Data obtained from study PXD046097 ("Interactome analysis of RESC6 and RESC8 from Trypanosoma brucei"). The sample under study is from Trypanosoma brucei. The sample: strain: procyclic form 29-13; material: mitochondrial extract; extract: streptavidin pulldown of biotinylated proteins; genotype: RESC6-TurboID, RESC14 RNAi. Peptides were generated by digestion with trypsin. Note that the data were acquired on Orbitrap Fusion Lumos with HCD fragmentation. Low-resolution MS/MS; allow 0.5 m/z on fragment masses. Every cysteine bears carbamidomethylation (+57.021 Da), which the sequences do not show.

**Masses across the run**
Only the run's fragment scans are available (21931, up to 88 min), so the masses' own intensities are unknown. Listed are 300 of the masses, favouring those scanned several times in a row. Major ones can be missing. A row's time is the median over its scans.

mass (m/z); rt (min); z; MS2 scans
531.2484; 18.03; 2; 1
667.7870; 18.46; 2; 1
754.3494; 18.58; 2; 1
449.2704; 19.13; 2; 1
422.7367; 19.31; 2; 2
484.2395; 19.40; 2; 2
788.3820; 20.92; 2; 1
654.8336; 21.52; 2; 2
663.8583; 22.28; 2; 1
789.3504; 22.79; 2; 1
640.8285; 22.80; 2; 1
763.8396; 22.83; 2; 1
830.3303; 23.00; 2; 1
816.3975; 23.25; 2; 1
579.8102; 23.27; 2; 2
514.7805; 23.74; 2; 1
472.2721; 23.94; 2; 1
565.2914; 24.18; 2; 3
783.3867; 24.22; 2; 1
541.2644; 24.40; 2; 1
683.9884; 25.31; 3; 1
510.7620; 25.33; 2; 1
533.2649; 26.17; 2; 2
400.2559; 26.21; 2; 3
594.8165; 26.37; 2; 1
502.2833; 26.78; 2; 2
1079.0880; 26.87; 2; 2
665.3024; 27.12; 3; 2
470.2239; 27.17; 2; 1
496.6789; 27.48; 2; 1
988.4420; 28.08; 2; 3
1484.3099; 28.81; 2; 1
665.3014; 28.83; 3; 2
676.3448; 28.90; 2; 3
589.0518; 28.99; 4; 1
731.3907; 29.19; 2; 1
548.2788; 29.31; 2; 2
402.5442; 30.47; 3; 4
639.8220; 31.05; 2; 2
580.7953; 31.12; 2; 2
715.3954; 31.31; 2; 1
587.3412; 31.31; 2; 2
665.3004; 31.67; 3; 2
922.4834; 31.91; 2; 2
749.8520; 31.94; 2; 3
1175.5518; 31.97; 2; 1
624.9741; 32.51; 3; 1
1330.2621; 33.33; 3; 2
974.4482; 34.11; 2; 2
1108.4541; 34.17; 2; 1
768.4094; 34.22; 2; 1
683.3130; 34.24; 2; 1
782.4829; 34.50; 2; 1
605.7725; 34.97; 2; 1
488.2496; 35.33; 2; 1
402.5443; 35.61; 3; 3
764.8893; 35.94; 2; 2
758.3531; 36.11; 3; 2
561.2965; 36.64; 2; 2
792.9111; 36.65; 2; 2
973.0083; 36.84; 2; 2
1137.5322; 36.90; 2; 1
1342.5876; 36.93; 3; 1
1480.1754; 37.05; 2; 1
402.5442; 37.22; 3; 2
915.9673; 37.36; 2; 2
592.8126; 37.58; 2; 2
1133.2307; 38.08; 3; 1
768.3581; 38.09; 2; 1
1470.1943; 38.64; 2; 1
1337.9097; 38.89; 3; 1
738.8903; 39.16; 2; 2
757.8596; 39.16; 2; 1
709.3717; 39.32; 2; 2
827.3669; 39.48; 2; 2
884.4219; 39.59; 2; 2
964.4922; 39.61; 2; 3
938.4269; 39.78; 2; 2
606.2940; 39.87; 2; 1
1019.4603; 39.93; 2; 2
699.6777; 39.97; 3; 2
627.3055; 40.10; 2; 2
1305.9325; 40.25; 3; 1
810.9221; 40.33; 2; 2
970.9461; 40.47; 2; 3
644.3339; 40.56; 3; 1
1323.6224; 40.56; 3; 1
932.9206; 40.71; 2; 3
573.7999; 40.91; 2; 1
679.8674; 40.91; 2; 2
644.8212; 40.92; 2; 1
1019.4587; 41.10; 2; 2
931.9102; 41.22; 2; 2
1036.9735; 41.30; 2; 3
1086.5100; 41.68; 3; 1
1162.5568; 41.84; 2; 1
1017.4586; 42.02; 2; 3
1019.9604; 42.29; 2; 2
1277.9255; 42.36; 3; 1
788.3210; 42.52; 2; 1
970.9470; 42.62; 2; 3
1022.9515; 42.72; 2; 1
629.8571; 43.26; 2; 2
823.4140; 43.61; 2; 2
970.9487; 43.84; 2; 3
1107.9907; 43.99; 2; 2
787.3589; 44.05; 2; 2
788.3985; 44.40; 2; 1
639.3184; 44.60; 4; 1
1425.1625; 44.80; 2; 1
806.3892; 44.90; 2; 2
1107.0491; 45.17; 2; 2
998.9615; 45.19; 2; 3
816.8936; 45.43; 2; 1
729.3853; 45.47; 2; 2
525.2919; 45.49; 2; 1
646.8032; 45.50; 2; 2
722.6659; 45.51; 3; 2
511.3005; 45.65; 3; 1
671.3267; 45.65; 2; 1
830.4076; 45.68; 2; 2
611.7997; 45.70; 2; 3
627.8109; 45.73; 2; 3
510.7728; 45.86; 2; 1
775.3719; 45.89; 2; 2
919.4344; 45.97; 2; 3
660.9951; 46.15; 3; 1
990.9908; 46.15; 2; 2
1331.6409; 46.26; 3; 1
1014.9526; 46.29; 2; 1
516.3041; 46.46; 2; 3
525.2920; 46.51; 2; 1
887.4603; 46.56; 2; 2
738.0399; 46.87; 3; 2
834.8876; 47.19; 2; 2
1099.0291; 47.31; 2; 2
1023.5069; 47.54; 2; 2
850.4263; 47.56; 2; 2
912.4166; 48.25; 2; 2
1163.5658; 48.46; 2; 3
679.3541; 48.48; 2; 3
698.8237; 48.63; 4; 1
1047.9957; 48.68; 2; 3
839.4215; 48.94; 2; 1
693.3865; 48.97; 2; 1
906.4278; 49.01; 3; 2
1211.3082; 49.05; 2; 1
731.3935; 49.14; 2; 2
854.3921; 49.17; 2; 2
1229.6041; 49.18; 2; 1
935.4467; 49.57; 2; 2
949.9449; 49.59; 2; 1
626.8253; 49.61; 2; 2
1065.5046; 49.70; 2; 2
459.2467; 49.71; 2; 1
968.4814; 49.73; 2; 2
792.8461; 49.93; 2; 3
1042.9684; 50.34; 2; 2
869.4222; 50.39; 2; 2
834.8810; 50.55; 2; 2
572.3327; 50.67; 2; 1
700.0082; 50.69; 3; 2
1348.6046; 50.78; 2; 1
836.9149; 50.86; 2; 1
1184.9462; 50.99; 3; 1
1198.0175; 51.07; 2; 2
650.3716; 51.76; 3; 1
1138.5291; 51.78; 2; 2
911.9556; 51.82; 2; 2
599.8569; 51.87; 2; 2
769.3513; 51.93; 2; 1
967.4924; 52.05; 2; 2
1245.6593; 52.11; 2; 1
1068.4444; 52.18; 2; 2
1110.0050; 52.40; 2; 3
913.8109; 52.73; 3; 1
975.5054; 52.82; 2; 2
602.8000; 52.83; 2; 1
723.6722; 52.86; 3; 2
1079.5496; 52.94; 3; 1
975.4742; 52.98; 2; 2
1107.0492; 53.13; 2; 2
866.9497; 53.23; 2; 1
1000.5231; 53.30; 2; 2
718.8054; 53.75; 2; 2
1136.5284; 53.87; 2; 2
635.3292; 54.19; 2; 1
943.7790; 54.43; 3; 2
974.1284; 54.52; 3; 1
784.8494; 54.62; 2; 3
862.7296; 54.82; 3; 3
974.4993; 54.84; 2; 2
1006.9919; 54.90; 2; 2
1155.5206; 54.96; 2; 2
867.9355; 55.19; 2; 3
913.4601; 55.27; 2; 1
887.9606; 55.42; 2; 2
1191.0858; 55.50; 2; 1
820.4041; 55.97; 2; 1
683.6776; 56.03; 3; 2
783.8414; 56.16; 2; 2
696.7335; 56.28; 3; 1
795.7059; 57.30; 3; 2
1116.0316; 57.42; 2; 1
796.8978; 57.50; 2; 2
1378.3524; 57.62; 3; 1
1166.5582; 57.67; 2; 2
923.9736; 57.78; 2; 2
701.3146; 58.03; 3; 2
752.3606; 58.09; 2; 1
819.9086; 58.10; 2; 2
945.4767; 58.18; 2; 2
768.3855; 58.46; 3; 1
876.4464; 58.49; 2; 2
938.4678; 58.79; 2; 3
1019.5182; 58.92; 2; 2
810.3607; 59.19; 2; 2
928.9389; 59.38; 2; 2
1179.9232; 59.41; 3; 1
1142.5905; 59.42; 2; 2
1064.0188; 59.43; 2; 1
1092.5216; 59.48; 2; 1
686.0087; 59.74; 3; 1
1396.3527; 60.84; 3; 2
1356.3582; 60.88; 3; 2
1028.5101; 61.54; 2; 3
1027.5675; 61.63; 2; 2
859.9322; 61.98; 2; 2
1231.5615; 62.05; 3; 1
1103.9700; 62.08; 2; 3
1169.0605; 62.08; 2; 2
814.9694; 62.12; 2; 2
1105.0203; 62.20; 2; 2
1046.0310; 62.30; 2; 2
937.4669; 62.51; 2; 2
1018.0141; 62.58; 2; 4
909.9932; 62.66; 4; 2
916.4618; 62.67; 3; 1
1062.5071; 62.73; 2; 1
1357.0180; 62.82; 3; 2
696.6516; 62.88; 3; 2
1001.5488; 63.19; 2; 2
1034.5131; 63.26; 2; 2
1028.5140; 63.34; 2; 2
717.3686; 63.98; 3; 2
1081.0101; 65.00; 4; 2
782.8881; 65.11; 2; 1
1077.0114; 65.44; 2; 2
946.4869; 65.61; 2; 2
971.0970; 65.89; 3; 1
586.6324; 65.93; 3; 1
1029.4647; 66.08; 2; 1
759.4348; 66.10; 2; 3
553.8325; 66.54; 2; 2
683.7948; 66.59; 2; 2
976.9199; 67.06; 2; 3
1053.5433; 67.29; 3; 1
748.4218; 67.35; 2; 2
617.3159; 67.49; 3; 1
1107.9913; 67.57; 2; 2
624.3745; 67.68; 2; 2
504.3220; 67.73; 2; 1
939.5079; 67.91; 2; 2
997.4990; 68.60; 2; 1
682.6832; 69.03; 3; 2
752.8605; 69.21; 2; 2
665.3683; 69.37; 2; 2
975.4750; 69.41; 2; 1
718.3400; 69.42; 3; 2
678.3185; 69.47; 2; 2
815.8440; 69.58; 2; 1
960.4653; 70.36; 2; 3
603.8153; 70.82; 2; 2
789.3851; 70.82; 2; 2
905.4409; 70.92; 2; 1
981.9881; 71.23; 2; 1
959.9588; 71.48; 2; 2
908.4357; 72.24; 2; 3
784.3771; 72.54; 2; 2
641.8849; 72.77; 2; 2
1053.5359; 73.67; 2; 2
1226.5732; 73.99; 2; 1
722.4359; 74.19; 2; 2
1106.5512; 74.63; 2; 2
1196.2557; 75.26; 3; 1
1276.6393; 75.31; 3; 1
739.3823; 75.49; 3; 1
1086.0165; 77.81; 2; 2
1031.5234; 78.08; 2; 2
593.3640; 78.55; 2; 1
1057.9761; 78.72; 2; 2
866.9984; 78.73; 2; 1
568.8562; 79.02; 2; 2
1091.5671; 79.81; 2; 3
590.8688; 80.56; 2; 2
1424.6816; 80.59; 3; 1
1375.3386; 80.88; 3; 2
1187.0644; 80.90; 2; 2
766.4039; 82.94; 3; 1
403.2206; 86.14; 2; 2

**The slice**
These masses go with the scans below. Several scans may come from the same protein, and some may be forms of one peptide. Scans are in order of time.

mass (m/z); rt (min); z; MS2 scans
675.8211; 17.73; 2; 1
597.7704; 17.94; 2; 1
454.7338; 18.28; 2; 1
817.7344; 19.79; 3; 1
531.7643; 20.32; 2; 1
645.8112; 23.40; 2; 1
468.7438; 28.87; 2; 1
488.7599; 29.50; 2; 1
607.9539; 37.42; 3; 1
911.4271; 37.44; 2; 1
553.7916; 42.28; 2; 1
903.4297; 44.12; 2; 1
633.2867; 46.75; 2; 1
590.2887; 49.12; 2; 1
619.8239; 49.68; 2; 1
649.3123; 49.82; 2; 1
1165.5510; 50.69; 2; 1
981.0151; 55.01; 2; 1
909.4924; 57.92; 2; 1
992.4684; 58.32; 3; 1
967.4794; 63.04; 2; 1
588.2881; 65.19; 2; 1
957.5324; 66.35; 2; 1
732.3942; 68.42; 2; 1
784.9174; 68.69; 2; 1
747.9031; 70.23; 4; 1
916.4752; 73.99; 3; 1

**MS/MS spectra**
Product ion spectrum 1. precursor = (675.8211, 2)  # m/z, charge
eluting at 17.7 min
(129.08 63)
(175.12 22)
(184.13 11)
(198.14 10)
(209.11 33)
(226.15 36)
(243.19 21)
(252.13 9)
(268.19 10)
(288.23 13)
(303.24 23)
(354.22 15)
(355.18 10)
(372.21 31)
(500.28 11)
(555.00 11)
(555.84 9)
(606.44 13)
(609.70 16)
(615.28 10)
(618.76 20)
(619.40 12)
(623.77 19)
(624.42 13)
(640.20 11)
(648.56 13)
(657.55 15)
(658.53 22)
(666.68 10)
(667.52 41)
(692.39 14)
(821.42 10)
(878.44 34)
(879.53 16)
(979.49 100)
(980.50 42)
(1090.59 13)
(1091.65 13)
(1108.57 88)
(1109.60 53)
Potential peptides: {"NKETGEMEEKR": "99%"}
From: KOW domain-containing protein (Tb03.30P12.320, Q57ZE0)
Annotation:
y1+: 175.12
b2-NH3+: 226.15
b2+: 243.19
y2+: 303.24
b3-H2O+: 354.22
b3+: 372.21
y9++: 555.00
y10++: 618.76
precursor-H2O++: 666.68
y5+: 692.39
y6+: 821.42
y7+: 878.44
y7+ iso1: 879.53
y8+: 979.49
y8+ iso1: 980.50
y9-H2O+: 1090.59
y9+: 1108.57
y9+ iso1: 1109.60

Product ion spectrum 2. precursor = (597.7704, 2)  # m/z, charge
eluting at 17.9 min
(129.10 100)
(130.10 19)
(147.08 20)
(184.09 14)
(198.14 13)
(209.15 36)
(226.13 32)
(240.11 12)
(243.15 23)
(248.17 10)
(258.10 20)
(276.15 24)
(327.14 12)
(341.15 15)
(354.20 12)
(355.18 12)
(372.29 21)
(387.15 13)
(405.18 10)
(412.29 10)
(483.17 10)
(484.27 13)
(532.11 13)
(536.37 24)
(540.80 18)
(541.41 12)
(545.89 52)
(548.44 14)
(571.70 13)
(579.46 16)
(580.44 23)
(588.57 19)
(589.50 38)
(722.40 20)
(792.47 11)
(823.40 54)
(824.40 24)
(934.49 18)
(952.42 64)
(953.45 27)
Compared with scan 1, this peptide measures about 156.10 Da lighter. Shared peaks include scan 1's b2+ and b3+. Shifted by that mass: that scan's y2+ to 147.08 (y1+ here), y5+ to 536.37 (y4+ here), y7+ to 722.40 (y6+ here), y8+ to 823.40 (y7+ here), y9+ to 952.42 (y8+ here).
Potential peptides: {"NKETGEMEEK": "99%"}
From: KOW domain-containing protein (Tb03.30P12.320, Q57ZE0)
Annotation:
y1-H2O+: 129.10
y1+: 147.08
b2-NH3+: 226.13
b2+: 243.15
y2-H2O+: 258.10
y2+: 276.15
b3-H2O+: 354.20
b3+: 372.29
y3+: 405.18
y7++: 412.29
y4+: 536.37
y9++: 540.80
y6+: 722.40
y7+: 823.40
y7+ iso1: 824.40
y8-H2O+: 934.49
y8+: 952.42
y8+ iso1: 953.45

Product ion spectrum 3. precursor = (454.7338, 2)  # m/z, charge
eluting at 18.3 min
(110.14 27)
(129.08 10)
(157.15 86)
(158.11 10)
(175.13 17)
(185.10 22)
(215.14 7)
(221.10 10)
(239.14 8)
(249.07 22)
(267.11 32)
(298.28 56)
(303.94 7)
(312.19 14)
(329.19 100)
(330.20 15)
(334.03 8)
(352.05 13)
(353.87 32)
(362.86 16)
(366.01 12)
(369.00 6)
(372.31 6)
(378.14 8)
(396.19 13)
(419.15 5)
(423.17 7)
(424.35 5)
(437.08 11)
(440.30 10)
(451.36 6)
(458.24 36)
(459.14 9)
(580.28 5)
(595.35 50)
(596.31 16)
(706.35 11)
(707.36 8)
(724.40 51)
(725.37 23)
Potential peptides: {"AIEHEPGR": "99%"}
From: 60S ribosomal protein L2, putative (Tb05.28F8.80, Q57W56)
Annotation:
imm. H: 110.14
a2+: 157.15
y1+: 175.13
b2+: 185.10
y2-NH3+: 215.14
y5++: 298.28
y3-NH3+: 312.19
y3+: 329.19
y6-H2O++: 353.87
y6++: 362.86
y7++: 419.15
a4+: 423.17
y4-H2O+: 440.30
b4+: 451.36
y4+: 458.24
y4+ iso1: 459.14
b5+: 580.28
y5+: 595.35
y5+ iso1: 596.31
y6-H2O+ or a7+: 706.35
y6+: 724.40
y6+ iso1: 725.37

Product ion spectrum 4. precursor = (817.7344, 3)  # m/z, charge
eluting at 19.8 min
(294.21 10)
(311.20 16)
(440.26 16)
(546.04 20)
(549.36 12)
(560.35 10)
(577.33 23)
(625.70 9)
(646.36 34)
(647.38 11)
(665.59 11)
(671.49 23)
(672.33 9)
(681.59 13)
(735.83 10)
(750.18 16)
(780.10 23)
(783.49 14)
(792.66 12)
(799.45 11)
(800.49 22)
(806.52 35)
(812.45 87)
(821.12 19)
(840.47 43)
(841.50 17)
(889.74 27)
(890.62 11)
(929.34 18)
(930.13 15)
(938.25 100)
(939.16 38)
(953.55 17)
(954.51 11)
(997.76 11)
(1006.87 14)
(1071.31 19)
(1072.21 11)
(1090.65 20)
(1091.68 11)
Potential peptides: {"NPVEHPHGGGNHQHIGHPSTVSR": "99%"}
From: 60S ribosomal protein L2, putative (Tb05.28F8.80, Q57W56)
Annotation:
b3-NH3+: 294.21
b3+: 311.20
b4+: 440.26
y10++: 546.04
y5+: 549.36
b5-NH3+: 560.35
b5+: 577.33
y18+++: 625.70
y6+: 646.36
y6+ iso1: 647.38
y19+++: 671.49
b13++: 681.59
y13++: 735.83
b14++: 750.18
y22+++: 780.10
y7+: 783.49
y15++: 792.66
b15++: 806.52
y16++: 821.12
y8+: 840.47
y8+ iso1: 841.50
y17++: 889.74
y18++: 938.25
y9+: 953.55
y19++: 1006.87
y20++: 1071.31
y10+: 1090.65
y10+ iso1: 1091.68

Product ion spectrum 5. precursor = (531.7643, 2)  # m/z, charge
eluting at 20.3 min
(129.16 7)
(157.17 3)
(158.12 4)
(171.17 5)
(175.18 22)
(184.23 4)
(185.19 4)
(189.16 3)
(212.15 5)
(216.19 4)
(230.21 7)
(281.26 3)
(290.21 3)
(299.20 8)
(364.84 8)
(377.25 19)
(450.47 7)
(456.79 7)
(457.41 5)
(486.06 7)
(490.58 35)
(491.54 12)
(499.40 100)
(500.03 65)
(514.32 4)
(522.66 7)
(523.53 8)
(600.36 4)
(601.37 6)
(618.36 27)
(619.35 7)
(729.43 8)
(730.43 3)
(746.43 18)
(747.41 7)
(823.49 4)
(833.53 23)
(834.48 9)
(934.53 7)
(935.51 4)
Potential peptides: {"GATSQQLSDR": "99%"}
From: NAD-specific glutamate dehydrogenase (Tb09.160.4310, Q38EX6)
Annotation:
b2+: 129.16
y1-H2O+: 157.17
y1-NH3+: 158.12
y1+: 175.18
b3-H2O+: 212.15
b3+: 230.21
y2+: 290.21
b4-H2O+: 299.20
y3+: 377.25
y4+: 490.58
y4+ iso1: 491.54
y5-H2O+: 600.36
y5-NH3+: 601.37
y5+: 618.36
y5+ iso1: 619.35
y6-NH3+: 729.43
y6-NH3+ iso1: 730.43
y6+: 746.43
y6+ iso1: 747.41
y7+: 833.53
y7+ iso1: 834.48
y8+: 934.53
y8+ iso1: 935.51

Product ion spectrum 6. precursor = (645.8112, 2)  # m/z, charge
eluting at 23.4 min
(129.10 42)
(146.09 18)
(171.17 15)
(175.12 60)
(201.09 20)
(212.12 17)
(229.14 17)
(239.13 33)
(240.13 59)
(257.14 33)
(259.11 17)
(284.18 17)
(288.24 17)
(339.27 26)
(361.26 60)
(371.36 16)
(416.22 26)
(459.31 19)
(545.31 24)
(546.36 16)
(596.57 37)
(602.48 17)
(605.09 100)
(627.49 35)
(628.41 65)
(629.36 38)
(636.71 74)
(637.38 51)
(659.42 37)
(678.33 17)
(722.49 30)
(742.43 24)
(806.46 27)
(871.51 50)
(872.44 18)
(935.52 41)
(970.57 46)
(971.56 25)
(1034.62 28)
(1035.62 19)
Potential peptides: {"AKGNEECVDLR": "80%"}
From: Uncharacterized protein (Tb04.1H19.720, Q584F0), if the peptide is right
Annotation:
y1+: 175.12
a3+: 229.14
b3-H2O+: 239.13
b3-NH3+: 240.13
b3+: 257.14
y2+: 288.24
b4+: 371.36
precursor-H2O++: 636.71
y8+: 1034.62
y8+ iso1: 1035.62

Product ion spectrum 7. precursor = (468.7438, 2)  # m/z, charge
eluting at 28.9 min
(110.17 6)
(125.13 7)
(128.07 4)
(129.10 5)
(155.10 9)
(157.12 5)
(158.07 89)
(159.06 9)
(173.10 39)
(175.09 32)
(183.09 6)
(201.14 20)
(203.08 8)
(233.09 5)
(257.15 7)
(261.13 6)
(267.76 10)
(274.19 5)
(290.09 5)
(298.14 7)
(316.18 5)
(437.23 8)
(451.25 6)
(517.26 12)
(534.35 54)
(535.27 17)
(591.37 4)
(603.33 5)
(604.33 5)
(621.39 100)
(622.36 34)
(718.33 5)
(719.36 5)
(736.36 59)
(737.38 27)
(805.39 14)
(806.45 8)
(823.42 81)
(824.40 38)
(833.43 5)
Potential peptides: {"LSDSPYVR": "99%"}
From: NAD-specific glutamate dehydrogenase (Tb09.160.4310, Q38EX6)
Annotation:
y1-H2O+: 157.12
y1-NH3+: 158.07
a2+: 173.10
y1+: 175.09
b2-H2O+: 183.09
b2+: 201.14
y2-NH3+: 257.15
y4++: 267.76
y2+: 274.19
b3-H2O+: 298.14
b3+: 316.18
y3+: 437.23
y4-NH3+: 517.26
y4+: 534.35
y4+ iso1: 535.27
y5-H2O+: 603.33
y5-NH3+: 604.33
y5+: 621.39
y5+ iso1: 622.36
y6-H2O+: 718.33
y6+: 736.36
y6+ iso1: 737.38
y7-H2O+: 805.39
y7+: 823.42
y7+ iso1: 824.40

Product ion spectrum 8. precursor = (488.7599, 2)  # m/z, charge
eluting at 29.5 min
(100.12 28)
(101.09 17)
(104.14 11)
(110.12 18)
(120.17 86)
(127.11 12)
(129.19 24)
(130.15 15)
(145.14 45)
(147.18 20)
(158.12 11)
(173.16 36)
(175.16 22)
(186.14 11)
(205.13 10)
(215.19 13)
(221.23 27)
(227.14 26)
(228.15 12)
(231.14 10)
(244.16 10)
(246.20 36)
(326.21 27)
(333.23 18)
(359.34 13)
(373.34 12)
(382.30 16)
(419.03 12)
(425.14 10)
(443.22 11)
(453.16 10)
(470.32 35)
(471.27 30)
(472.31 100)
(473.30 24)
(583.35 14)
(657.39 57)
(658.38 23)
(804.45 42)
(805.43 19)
Potential peptides: {"ATFGQPEVK": "99%"}
From: Probable enoyl-CoA hydratase, mitochondrial (Tb03.48K5.550, Q582Q0)
Annotation:
imm. F: 120.17
y1-H2O+: 129.19
a2+: 145.14
y1+: 147.18
b2+: 173.16
y2+: 246.20
y4+: 472.31
y4+ iso1: 473.30
y5-NH3+: 583.35
y6+: 657.39
y6+ iso1: 658.38
y7+: 804.45
y7+ iso1: 805.43

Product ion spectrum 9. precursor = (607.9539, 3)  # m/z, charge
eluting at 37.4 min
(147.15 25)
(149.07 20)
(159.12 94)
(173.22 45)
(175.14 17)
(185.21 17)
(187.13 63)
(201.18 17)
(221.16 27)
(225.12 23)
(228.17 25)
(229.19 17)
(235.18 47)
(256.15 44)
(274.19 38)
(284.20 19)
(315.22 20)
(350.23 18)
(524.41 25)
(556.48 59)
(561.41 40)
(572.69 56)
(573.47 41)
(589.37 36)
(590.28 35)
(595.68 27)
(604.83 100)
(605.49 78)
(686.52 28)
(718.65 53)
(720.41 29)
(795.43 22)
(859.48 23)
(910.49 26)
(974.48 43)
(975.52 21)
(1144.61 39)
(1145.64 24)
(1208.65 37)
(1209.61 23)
Potential peptides: {"DASLGGIPHDTYAM(ox)TTR": "99%"}
From: NAD-specific glutamate dehydrogenase (Tb09.160.4310, Q38EX6)
Annotation:
a2+: 159.12
y1+: 175.14
b2+: 187.13
b3-H2O+: 256.15
b3+: 274.19
y4+: 524.41
y9++: 556.48
y10++: 604.83
y13++: 718.65
y7+: 859.48
y8+: 974.48
y8+ iso1: 975.52
y10+: 1208.65
y10+ iso1: 1209.61

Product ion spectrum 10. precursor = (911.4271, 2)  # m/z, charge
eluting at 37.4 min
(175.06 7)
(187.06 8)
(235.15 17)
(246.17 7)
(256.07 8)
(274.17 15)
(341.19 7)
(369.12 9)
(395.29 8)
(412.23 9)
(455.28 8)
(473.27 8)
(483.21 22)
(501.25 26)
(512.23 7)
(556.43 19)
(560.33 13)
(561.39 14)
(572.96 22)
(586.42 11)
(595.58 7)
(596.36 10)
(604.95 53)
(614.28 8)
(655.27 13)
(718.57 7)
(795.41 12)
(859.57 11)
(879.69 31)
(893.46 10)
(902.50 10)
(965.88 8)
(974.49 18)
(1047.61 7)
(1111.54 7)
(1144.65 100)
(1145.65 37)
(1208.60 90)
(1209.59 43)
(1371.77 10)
Same neutral mass as scan 9, at another charge and at about the same time. Shared peaks include that scan's b3+, y1+, y7+, y8+, y9++, y10+, y10++ and y13++.
Potential peptides: {"DASLGGIPHDTYAM(ox)TTR": "99%"}
From: NAD-specific glutamate dehydrogenase (Tb09.160.4310, Q38EX6)
Annotation:
y1+: 175.06
b2+: 187.06
a3+: 246.17
b3-H2O+: 256.07
b3+: 274.17
b4-H2O+: 369.12
a6+: 473.27
b6-H2O+: 483.21
b6+: 501.25
y9++: 556.43
a7+: 586.42
b7-H2O+: 596.36
y10++: 604.95
b7+: 614.28
y13++: 718.57
y7+: 859.57
precursor-H2O++: 902.50
y8+: 974.49
b11-NH3+: 1047.61
y9+: 1111.54
y10+: 1208.60
y10+ iso1: 1209.59

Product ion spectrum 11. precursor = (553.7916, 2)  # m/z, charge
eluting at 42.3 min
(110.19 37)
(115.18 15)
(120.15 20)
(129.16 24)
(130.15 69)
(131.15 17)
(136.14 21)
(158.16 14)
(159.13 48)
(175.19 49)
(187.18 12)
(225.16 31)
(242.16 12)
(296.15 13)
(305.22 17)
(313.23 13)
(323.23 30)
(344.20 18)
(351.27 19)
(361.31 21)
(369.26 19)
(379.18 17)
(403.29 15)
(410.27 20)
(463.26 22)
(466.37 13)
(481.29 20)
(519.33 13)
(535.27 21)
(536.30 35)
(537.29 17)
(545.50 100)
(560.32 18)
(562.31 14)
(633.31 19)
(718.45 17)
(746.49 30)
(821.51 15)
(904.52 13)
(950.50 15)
Potential peptides: {"REFEAIWR": "99%"}
From: NAD-specific glutamate dehydrogenase (Tb09.160.4310, Q38EX6)
Annotation:
imm. F: 120.15
a1+: 129.16
y1-NH3+: 158.16
imm. W: 159.13
y1+: 175.19
y2-NH3+: 344.20
y2+: 361.31
b4+: 562.31
b5+: 633.31
a6+: 718.45
b6+: 746.49
y6+: 821.51
a7+: 904.52
y7+: 950.50

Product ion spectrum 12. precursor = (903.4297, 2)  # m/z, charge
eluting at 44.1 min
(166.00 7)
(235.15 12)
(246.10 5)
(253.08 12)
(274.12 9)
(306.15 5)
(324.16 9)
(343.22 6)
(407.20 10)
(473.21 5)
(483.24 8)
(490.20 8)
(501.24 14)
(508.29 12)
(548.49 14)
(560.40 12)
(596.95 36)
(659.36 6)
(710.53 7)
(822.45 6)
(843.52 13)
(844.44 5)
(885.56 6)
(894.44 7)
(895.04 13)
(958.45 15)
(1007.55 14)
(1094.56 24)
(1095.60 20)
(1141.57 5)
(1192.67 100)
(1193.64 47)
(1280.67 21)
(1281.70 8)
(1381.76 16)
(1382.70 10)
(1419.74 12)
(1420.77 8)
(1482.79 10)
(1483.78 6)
Relative to scan 10, this peptide measures about 15.99 Da lighter. The peaks in common include scan 10's b3+ and b6+. Moved by the same mass, divided by the ion's charge: scan 10's y7+ to 843.52, y8+ to 958.45, y9++ to 548.49, y10+ to 1192.67, y10++ to 596.95.
Potential peptides: {"DASLGGIPHDTYAMTTR": "99%"}
From: NAD-specific glutamate dehydrogenase (Tb09.160.4310, Q38EX6)
Annotation:
a3+: 246.10
b3+: 274.12
a6+: 473.21
b6-H2O+: 483.24
y4-H2O+: 490.20
b6+: 501.24
y4+: 508.29
y9++: 548.49
y10++: 596.95
y13++: 710.53
y7+: 843.52
y7+ iso1: 844.44
precursor-H2O++: 894.44
y8+: 958.45
y10+: 1192.67
y10+ iso1: 1193.64
b13-H2O+: 1280.67
b13-H2O+ iso1: 1281.70
y13+: 1419.74
y13+ iso1: 1420.77

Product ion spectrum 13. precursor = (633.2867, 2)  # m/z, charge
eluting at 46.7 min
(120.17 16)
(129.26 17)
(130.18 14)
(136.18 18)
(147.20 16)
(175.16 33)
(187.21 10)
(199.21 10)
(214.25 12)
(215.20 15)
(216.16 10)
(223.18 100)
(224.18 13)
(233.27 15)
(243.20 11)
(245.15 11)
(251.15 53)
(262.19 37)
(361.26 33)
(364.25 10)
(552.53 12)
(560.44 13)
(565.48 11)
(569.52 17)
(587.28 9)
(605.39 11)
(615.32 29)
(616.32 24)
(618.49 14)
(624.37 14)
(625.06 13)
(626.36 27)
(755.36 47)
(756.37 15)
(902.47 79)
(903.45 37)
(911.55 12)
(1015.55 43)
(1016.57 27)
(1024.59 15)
Potential peptides: {"SYLFECYQR": "99%"}
From: Uncharacterized protein (Tb06.4M18.770, Q584S1)
Annotation:
imm. F: 120.17
imm. Y: 136.18
y1+: 175.16
a2+: 223.18
b2-H2O+: 233.27
b2+: 251.15
b3+: 364.25
precursor-H2O++: 624.37
y4+: 626.36
y5+: 755.36
y5+ iso1: 756.37
y6+: 902.47
y6+ iso1: 903.45
y7+: 1015.55
y7+ iso1: 1016.57

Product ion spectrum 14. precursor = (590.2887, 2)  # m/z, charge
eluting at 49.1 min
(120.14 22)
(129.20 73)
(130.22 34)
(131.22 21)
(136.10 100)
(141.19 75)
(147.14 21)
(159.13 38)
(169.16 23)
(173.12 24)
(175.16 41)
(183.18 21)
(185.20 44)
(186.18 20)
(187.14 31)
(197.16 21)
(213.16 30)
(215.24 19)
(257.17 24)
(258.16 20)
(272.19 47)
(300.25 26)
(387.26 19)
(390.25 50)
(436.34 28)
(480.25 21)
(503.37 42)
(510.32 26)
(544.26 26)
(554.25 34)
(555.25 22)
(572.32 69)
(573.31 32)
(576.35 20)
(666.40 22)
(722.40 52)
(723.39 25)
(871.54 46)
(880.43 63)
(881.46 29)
Potential peptides: {"IWSAPDFTDK": "99%"}
From: Uncharacterized protein (Tb06.4M18.770, Q584S1)
Annotation:
imm. F: 120.14
y1-H2O+: 129.20
y1+: 147.14
imm. W: 159.13
a2+: 272.19
b2+: 300.25
b3+: 387.26
y4+: 510.32
y6+: 722.40
y6+ iso1: 723.39
y8+: 880.43
y8+ iso1: 881.46

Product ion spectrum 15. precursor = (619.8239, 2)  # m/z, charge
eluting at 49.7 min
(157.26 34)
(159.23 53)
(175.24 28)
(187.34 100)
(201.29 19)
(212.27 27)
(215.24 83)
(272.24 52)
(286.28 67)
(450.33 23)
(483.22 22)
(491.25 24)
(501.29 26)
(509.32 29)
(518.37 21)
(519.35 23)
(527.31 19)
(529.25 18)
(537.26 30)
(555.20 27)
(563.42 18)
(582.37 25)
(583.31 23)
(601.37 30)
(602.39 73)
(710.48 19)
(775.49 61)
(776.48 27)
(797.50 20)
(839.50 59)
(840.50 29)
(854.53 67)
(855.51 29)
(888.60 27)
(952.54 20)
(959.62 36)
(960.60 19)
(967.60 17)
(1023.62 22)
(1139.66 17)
Potential peptides: {"VGDLGSFISTSR": "99%"}
From: Uncharacterized protein (Tb07.28B13.610, Q57WG1)
Annotation:
b2+: 157.26
y1+: 175.24
b3+: 272.24
y4+: 450.33
b6+: 529.25
y5+: 563.42
y6+: 710.48
y7+: 797.50
y8+: 854.53
y8+ iso1: 855.51
b10-H2O+: 959.62
b10-H2O+ iso1: 960.60
y9+: 967.60
y11+: 1139.66

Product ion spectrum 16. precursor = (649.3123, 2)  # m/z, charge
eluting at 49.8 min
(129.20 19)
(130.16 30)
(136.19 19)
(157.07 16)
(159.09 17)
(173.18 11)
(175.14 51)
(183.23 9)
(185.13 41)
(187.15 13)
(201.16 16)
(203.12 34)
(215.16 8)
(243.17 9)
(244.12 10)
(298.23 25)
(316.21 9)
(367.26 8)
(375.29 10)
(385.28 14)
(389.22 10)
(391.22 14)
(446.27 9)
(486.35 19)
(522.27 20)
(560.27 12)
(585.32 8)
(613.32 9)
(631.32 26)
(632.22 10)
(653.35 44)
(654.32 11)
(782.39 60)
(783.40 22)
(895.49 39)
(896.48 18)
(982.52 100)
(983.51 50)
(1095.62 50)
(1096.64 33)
Potential peptides: {"TTLSLEMMSER": "99%"}
From: NAD-specific glutamate dehydrogenase (Tb09.160.4310, Q38EX6)
Annotation:
y1+ or a2+: 175.14
b2-H2O+: 185.13
b2+: 203.12
b3-H2O+: 298.23
b3+: 316.21
a4+: 375.29
b4-H2O+: 385.28
y3+: 391.22
y4+: 522.27
y5+: 653.35
y5+ iso1: 654.32
y6+: 782.39
y6+ iso1: 783.40
y7+: 895.49
y7+ iso1: 896.48
y8+: 982.52
y8+ iso1: 983.51
y9+: 1095.62
y9+ iso1: 1096.64

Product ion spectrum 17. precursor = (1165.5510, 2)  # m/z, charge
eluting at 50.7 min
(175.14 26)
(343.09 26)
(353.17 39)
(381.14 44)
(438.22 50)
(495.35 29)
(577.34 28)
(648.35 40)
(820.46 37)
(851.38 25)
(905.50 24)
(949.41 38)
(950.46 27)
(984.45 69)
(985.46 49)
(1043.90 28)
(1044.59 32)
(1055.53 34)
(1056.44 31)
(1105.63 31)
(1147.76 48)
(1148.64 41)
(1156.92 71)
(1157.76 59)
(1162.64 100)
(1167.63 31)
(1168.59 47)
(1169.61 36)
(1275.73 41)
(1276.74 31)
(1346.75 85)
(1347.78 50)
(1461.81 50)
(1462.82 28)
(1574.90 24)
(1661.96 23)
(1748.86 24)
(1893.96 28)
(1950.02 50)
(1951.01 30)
Potential peptides: {"(ac)-SNHGGSSSLDALGGVETAAAETTR": "99%"}
From: Uncharacterized protein (Tb07.27E10.360, Q57ZH6)
Annotation:
y1+: 175.14
a3+: 353.17
b3+: 381.14
b4+: 438.22
b5+: 495.35
y5+: 577.34
y6+: 648.35
y8+: 820.46
b9-H2O+: 851.38
y9+: 949.41
y9+ iso1: 950.46
b10+: 984.45
b10+ iso1: 985.46
y22++: 1043.90
b11+: 1055.53
y11+: 1105.63
precursor-H2O++: 1156.92
y12+: 1162.64
b12+: 1168.59
b12+ iso1: 1169.61
y13+: 1275.73
y13+ iso1: 1276.74
y14+: 1346.75
y14+ iso1: 1347.78
y15+: 1461.81
y15+ iso1: 1462.82
y16+: 1574.90
y17+: 1661.96
y18+: 1748.86
y21+: 1950.02
y21+ iso1: 1951.01

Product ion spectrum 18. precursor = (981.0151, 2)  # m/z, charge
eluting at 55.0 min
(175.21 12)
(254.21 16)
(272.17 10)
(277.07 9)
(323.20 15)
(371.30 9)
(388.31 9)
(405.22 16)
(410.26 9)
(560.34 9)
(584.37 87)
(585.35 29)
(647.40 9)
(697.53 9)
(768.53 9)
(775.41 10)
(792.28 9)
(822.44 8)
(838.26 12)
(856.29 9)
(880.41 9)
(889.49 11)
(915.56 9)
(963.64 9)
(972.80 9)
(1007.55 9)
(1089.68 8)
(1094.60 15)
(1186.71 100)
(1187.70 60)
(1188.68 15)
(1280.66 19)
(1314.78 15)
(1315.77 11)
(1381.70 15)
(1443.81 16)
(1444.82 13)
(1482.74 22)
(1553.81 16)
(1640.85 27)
Potential peptides: {"ASIVM(ox)EQPSSFAIPVVNR": "99%"}
From: Uncharacterized protein (Tb06.4M18.770, Q584S1)
Annotation:
y1+: 175.21
b3-H2O+: 254.21
b3+: 272.17
b4+: 371.30
y3+: 388.31
y5+: 584.37
y5+ iso1: 585.35
b6+: 647.40
y6+: 697.53
y7+: 768.53
b7+: 775.41
y8+: 915.56
y10+: 1089.68
y11+: 1186.71
y11+ iso1: 1187.70
y12+: 1314.78
y12+ iso1: 1315.77
y13+: 1443.81
y13+ iso1: 1444.82

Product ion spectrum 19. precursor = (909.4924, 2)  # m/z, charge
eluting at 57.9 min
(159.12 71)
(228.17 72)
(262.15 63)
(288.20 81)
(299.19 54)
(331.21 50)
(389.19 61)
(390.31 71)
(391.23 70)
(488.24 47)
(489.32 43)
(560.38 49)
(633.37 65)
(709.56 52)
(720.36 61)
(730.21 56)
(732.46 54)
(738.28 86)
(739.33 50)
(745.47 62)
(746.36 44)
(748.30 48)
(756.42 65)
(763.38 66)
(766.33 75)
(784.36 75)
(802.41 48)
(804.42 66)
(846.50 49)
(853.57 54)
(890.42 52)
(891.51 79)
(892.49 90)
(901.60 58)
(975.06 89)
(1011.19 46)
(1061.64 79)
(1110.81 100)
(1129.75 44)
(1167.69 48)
Potential peptides: {"SAELCKDILEVTQIAK": "99%"}
From: Paraflagellar rod component (Tb10.6k15.1510, Q38A81)
Annotation:
b2+: 159.12
b3+: 288.20
y3+: 331.21
y5+: 560.38
y12++: 709.56
b7+: 804.42
y8+: 901.60
y10+: 1129.75

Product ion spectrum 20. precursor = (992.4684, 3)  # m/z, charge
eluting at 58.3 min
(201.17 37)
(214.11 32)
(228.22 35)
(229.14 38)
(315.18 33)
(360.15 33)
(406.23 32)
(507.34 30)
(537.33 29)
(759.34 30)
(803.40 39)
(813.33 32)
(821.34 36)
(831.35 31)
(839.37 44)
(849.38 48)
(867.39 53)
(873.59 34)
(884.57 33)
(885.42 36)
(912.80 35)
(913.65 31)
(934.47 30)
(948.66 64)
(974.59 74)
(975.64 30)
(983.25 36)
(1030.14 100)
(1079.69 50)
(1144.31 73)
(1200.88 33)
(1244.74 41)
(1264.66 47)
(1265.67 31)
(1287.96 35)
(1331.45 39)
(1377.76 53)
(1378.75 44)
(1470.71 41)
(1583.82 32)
Potential peptides: {"GGVTSSSLEVYAGLALSDEEHAQHMCVK": "99%"}
From: NAD-specific glutamate dehydrogenase (Tb09.160.4310, Q38EX6)
Annotation:
b3+: 214.11
y2-H2O+: 228.22
b4+: 315.18
y3+: 406.23
y4+: 537.33
y7+: 873.59
y15++: 884.57
y16++: 912.80
y17++: 948.66
b20-H2O++: 974.59
b20++: 983.25
y18++: 1030.14
y19++: 1079.69
y20++: 1144.31
y21++: 1200.88
y23++: 1287.96
y24++: 1331.45
y12+: 1470.71
y13+: 1583.82

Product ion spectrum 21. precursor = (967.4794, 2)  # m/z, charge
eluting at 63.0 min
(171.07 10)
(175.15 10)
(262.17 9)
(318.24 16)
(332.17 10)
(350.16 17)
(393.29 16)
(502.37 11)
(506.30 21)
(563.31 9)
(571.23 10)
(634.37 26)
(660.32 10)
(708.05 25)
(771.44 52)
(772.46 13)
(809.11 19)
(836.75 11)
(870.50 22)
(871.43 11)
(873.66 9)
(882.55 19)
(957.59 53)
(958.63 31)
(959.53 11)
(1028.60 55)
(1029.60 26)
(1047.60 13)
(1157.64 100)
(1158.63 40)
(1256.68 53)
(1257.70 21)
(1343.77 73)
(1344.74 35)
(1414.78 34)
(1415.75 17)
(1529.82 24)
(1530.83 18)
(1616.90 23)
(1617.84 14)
Potential peptides: {"GIFSDASVEASVHQLMSR": "99%"}
From: NAD-specific glutamate dehydrogenase (Tb09.160.4310, Q38EX6)
Annotation:
b2+: 171.07
y1+: 175.15
y2+: 262.17
b3+: 318.24
y3+: 393.29
b5-H2O+: 502.37
y4+: 506.30
a6+: 563.31
y5+: 634.37
b7-H2O+: 660.32
y13++: 708.05
y6+: 771.44
y6+ iso1: 772.46
y15++: 809.11
y7+: 870.50
y7+ iso1: 871.43
y16-H2O++: 873.66
y16++: 882.55
y8+: 957.59
y9+: 1028.60
y9+ iso1: 1029.60
y10+: 1157.64
y10+ iso1: 1158.63
y11+: 1256.68
y11+ iso1: 1257.70
y12+: 1343.77
y12+ iso1: 1344.74
y13+: 1414.78
y13+ iso1: 1415.75
y14+: 1529.82
y14+ iso1: 1530.83
y15+: 1616.90
y15+ iso1: 1617.84

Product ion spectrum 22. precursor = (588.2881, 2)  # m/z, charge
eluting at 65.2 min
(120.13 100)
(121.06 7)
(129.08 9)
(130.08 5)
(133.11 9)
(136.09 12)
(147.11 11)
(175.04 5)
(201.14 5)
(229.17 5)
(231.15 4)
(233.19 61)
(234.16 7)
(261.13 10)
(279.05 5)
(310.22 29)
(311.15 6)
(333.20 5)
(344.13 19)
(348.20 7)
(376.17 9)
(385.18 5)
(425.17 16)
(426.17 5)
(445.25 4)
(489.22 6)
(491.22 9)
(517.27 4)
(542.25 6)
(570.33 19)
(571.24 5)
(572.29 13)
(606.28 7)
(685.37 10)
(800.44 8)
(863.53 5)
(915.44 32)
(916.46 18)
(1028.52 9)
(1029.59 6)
Potential peptides: {"FLDDLFDYK": "99%"}
From: Uncharacterized protein (Tb07.28B13.610, Q57WG1)
Annotation:
y1-H2O+: 129.08
imm. Y: 136.09
y1+: 147.11
a2+: 233.19
b2+: 261.13
y2+: 310.22
a3+: 348.20
b3+: 376.17
y3+: 425.17
y3+ iso1: 426.17
b4+: 491.22
y4+: 572.29
y5+: 685.37
y6+: 800.44
y7+: 915.44
y7+ iso1: 916.46
y8+: 1028.52

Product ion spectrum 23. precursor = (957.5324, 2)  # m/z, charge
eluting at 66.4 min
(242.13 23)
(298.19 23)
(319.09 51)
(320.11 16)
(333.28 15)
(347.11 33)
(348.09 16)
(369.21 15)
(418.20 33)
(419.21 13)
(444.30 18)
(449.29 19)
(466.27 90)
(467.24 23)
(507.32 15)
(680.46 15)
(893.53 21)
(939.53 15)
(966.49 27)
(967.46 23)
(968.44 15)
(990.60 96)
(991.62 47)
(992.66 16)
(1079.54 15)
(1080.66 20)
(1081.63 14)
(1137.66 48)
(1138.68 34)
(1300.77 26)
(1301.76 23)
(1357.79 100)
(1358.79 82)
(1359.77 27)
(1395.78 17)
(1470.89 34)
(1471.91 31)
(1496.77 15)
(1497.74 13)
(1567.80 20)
Potential peptides: {"TTIQLGYFPNVTLPPPR": "99%"}
From: Large ribosomal subunit protein uL29m (Tb09.160.5240, Q38EM7)
Annotation:
b3-H2O+: 298.19
y3+: 369.21
b4+: 444.30
y4-NH3+: 449.29
y4+: 466.27
y4+ iso1: 467.24
y6+: 680.46
y8+: 893.53
y9+: 990.60
y9+ iso1: 991.62
y10+: 1137.66
y10+ iso1: 1138.68
y11+: 1300.77
y11+ iso1: 1301.76
y12+: 1357.79
y12+ iso1: 1358.79
y13+: 1470.89
y13+ iso1: 1471.91

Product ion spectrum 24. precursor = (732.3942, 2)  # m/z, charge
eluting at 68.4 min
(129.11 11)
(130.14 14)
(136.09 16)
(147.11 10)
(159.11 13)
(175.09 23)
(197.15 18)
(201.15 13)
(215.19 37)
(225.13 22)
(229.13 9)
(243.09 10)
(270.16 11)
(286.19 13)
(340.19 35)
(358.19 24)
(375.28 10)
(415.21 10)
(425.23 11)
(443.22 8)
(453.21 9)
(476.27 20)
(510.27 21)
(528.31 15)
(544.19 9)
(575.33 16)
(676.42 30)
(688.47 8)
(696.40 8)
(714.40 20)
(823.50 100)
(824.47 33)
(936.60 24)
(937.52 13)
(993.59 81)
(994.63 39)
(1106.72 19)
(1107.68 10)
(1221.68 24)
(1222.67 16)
Potential peptides: {"ELDLGIFTVTAER": "99%"}
From: J domain-containing protein (Tb11.02.2460, Q385T3)
Annotation:
y1+: 175.09
a2+: 215.19
b2-H2O+: 225.13
b2+: 243.09
y2-H2O+: 286.19
b3-H2O+: 340.19
b3+: 358.19
y3+: 375.28
a4+: 443.22
b4-H2O+: 453.21
y4+: 476.27
b5-H2O+: 510.27
b5+: 528.31
y5+: 575.33
y6+: 676.42
y7+: 823.50
y7+ iso1: 824.47
y8+: 936.60
y8+ iso1: 937.52
y9+: 993.59
y9+ iso1: 994.63
y10+: 1106.72
y10+ iso1: 1107.68
y11+: 1221.68
y11+ iso1: 1222.67

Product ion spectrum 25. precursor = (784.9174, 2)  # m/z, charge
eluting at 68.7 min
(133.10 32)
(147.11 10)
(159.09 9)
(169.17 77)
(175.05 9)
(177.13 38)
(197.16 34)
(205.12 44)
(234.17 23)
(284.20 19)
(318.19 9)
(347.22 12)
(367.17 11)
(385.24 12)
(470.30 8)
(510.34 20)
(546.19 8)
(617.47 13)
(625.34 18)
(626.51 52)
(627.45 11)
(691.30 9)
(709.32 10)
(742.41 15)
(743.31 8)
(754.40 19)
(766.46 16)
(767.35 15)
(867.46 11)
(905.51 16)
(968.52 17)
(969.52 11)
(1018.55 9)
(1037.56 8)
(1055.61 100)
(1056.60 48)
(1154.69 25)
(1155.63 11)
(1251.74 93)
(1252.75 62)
Potential peptides: {"GFIPVSTLEDYISK": "99%"}
From: J domain-containing protein (Tb11.02.2460, Q385T3)
Annotation:
y1+: 147.11
a2+: 177.13
b2+: 205.12
y2+: 234.17
b3+: 318.19
y3+: 347.22
y4+: 510.34
y11-H2O++: 617.47
y5+: 625.34
y11++: 626.51
y6+: 754.40
y7+: 867.46
y8+: 968.52
y8+ iso1: 969.52
y9-H2O+: 1037.56
y9+: 1055.61
y9+ iso1: 1056.60
y10+: 1154.69
y10+ iso1: 1155.63
y11+: 1251.74
y11+ iso1: 1252.75

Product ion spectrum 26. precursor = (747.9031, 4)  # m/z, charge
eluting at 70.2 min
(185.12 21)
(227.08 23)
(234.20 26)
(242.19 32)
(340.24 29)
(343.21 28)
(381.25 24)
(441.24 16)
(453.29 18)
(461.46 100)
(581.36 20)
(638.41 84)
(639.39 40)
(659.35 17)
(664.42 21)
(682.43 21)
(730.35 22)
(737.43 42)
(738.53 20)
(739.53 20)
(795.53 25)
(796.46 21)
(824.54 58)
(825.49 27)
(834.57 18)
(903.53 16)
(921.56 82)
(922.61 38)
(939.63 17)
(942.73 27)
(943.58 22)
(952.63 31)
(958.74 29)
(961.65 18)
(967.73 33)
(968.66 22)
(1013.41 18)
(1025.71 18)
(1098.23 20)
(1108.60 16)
Potential peptides: {"LKTPEIIFLGPDEHTAGTFPSVGSLFSK": "99%"}
From: NAD-specific glutamate dehydrogenase (Tb09.160.4310, Q38EX6)
Annotation:
y2+: 234.20
b2+: 242.19
b3+: 343.21
y3+: 381.25
y9++: 461.46
y5+: 581.36
y6+: 638.41
y6+ iso1: 639.39
b6-H2O+: 664.42
b6+: 682.43
y7+: 737.43
y7+ iso1: 738.53
b7+: 795.53
y8+: 824.54
y8+ iso1: 825.49
y9-H2O+: 903.53
y9+: 921.56
y9+ iso1: 922.61
y19++: 967.73
b19-H2O++: 1025.71

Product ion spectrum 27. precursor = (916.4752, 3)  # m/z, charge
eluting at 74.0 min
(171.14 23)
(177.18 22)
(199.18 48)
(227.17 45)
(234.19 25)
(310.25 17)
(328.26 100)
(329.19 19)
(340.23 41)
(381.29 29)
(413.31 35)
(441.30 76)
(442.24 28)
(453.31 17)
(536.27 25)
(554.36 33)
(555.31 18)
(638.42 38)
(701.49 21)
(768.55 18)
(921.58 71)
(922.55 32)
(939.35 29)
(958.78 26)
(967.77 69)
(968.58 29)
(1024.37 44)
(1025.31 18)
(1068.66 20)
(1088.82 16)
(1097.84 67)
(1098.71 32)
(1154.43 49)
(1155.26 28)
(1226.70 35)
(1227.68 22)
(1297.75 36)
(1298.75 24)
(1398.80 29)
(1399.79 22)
Relative to scan 26, this peptide measures about 241.18 Da lighter. The peaks in common include scan 26's y2+, y3+, y6+, y9+ and y19++. Moved by the same mass: that scan's b6+ to 441.30 (b4+ here), b7+ to 554.36 (b5+ here).
Potential peptides: {"TPEIIFLGPDEHTAGTFPSVGSLFSK": "99%"}
From: NAD-specific glutamate dehydrogenase (Tb09.160.4310, Q38EX6)
Annotation:
a2+: 171.14
b2+: 199.18
y2+: 234.19
b3-H2O+: 310.25
b3+: 328.26
y3+: 381.29
b4+: 441.30
b4+ iso1: 442.24
b5-H2O+: 536.27
b5+: 554.36
y6+: 638.42
b6+: 701.49
y15++: 768.55
y9+: 921.58
y9+ iso1: 922.55
y18++: 939.35
y19-H2O++: 958.78
y19++: 967.77
y20++: 1024.37
y10+: 1068.66
y21-H2O++: 1088.82
y21++: 1097.84
y22++: 1154.43
y12+: 1226.70
y12+ iso1: 1227.68
y13+: 1297.75
y13+ iso1: 1298.75
y14+: 1398.80
y14+ iso1: 1399.79

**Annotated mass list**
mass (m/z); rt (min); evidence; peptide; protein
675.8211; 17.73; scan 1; NKETGEMEEKR; Tb03.30P12.320
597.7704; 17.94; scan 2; NKETGEMEEK; Tb03.30P12.320
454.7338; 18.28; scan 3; AIEHEPGR; Tb05.28F8.80
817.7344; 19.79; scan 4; NPVEHPHGGGNHQHIGHPSTVSR; Tb05.28F8.80
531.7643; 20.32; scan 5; GATSQQLSDR; NAD-specific glutamate dehydrogenase (Q38EX6)
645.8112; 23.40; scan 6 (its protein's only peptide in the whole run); AKGNEECVDLR (uncertain); Tb04.1H19.720, if the peptide is right (rests on one peptide)
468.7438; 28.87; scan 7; LSDSPYVR; NAD-specific glutamate dehydrogenase (Q38EX6)
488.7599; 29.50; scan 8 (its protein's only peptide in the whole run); ATFGQPEVK; Tb03.48K5.550 (rests on one peptide)
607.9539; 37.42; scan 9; DASLGGIPHDTYAM(ox)TTR; NAD-specific glutamate dehydrogenase (Q38EX6)
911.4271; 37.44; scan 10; DASLGGIPHDTYAM(ox)TTR; NAD-specific glutamate dehydrogenase (Q38EX6)
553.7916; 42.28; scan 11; REFEAIWR; NAD-specific glutamate dehydrogenase (Q38EX6)
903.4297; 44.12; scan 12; DASLGGIPHDTYAMTTR; NAD-specific glutamate dehydrogenase (Q38EX6)
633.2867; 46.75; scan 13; SYLFECYQR; Tb06.4M18.770
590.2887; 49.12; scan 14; IWSAPDFTDK; Tb06.4M18.770
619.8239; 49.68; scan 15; VGDLGSFISTSR; Tb07.28B13.610
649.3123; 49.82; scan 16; TTLSLEMMSER; NAD-specific glutamate dehydrogenase (Q38EX6)
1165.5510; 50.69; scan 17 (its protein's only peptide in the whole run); (ac)-SNHGGSSSLDALGGVETAAAETTR; Tb07.27E10.360 (rests on one peptide)
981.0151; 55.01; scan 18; ASIVM(ox)EQPSSFAIPVVNR; Tb06.4M18.770
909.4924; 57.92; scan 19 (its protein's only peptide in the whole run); SAELCKDILEVTQIAK; Paraflagellar rod component (Q38A81) (rests on one peptide)
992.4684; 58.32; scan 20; GGVTSSSLEVYAGLALSDEEHAQHMCVK; NAD-specific glutamate dehydrogenase (Q38EX6)
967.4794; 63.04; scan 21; GIFSDASVEASVHQLMSR; NAD-specific glutamate dehydrogenase (Q38EX6)
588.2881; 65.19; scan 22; FLDDLFDYK; Tb07.28B13.610
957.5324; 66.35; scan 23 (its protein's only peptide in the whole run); TTIQLGYFPNVTLPPPR; Large ribosomal subunit protein uL29m (Q38EM7) (rests on one peptide)
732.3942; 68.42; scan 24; ELDLGIFTVTAER; J domain-containing protein (Q385T3)
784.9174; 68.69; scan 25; GFIPVSTLEDYISK; J domain-containing protein (Q385T3)
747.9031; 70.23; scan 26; LKTPEIIFLGPDEHTAGTFPSVGSLFSK; NAD-specific glutamate dehydrogenase (Q38EX6)
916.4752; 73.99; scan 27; TPEIIFLGPDEHTAGTFPSVGSLFSK; NAD-specific glutamate dehydrogenase (Q38EX6)

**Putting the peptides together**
- Scans 1 and 2: 2 peptides of KOW domain-containing protein (Tb03.30P12.320, Q57ZE0). These scans cover residues 229-239 of its 412 residues.
- Scans 3 and 4: 2 peptides of 60S ribosomal protein L2, putative (Tb05.28F8.80, Q57W56). These scans cover residues 47-54 and 205-227 of its 260 residues.
- Scans 5, 7, 9, 10, 11, 12, 16, 20, 21, 26 and 27: 9 peptides of NAD-specific glutamate dehydrogenase (Tb09.160.4310, Q38EX6). These scans cover residues 42-67, 264-273, 346-356, 561-588, 603-619, 822-849 and 875-882 of its 992 residues.
- Scans 13, 14 and 18: 3 peptides of Uncharacterized protein (Tb06.4M18.770, Q584S1). These scans cover residues 287-304, 408-417 and 764-772 of its 924 residues.
- Scans 15 and 22: 2 peptides of Uncharacterized protein (Tb07.28B13.610, Q57WG1). These scans cover residues 164-172 and 433-444 of its 449 residues.
- Scans 24 and 25: 2 peptides of J domain-containing protein (Tb11.02.2460, Q385T3). These scans cover residues 137-150 and 416-428 of its 443 residues.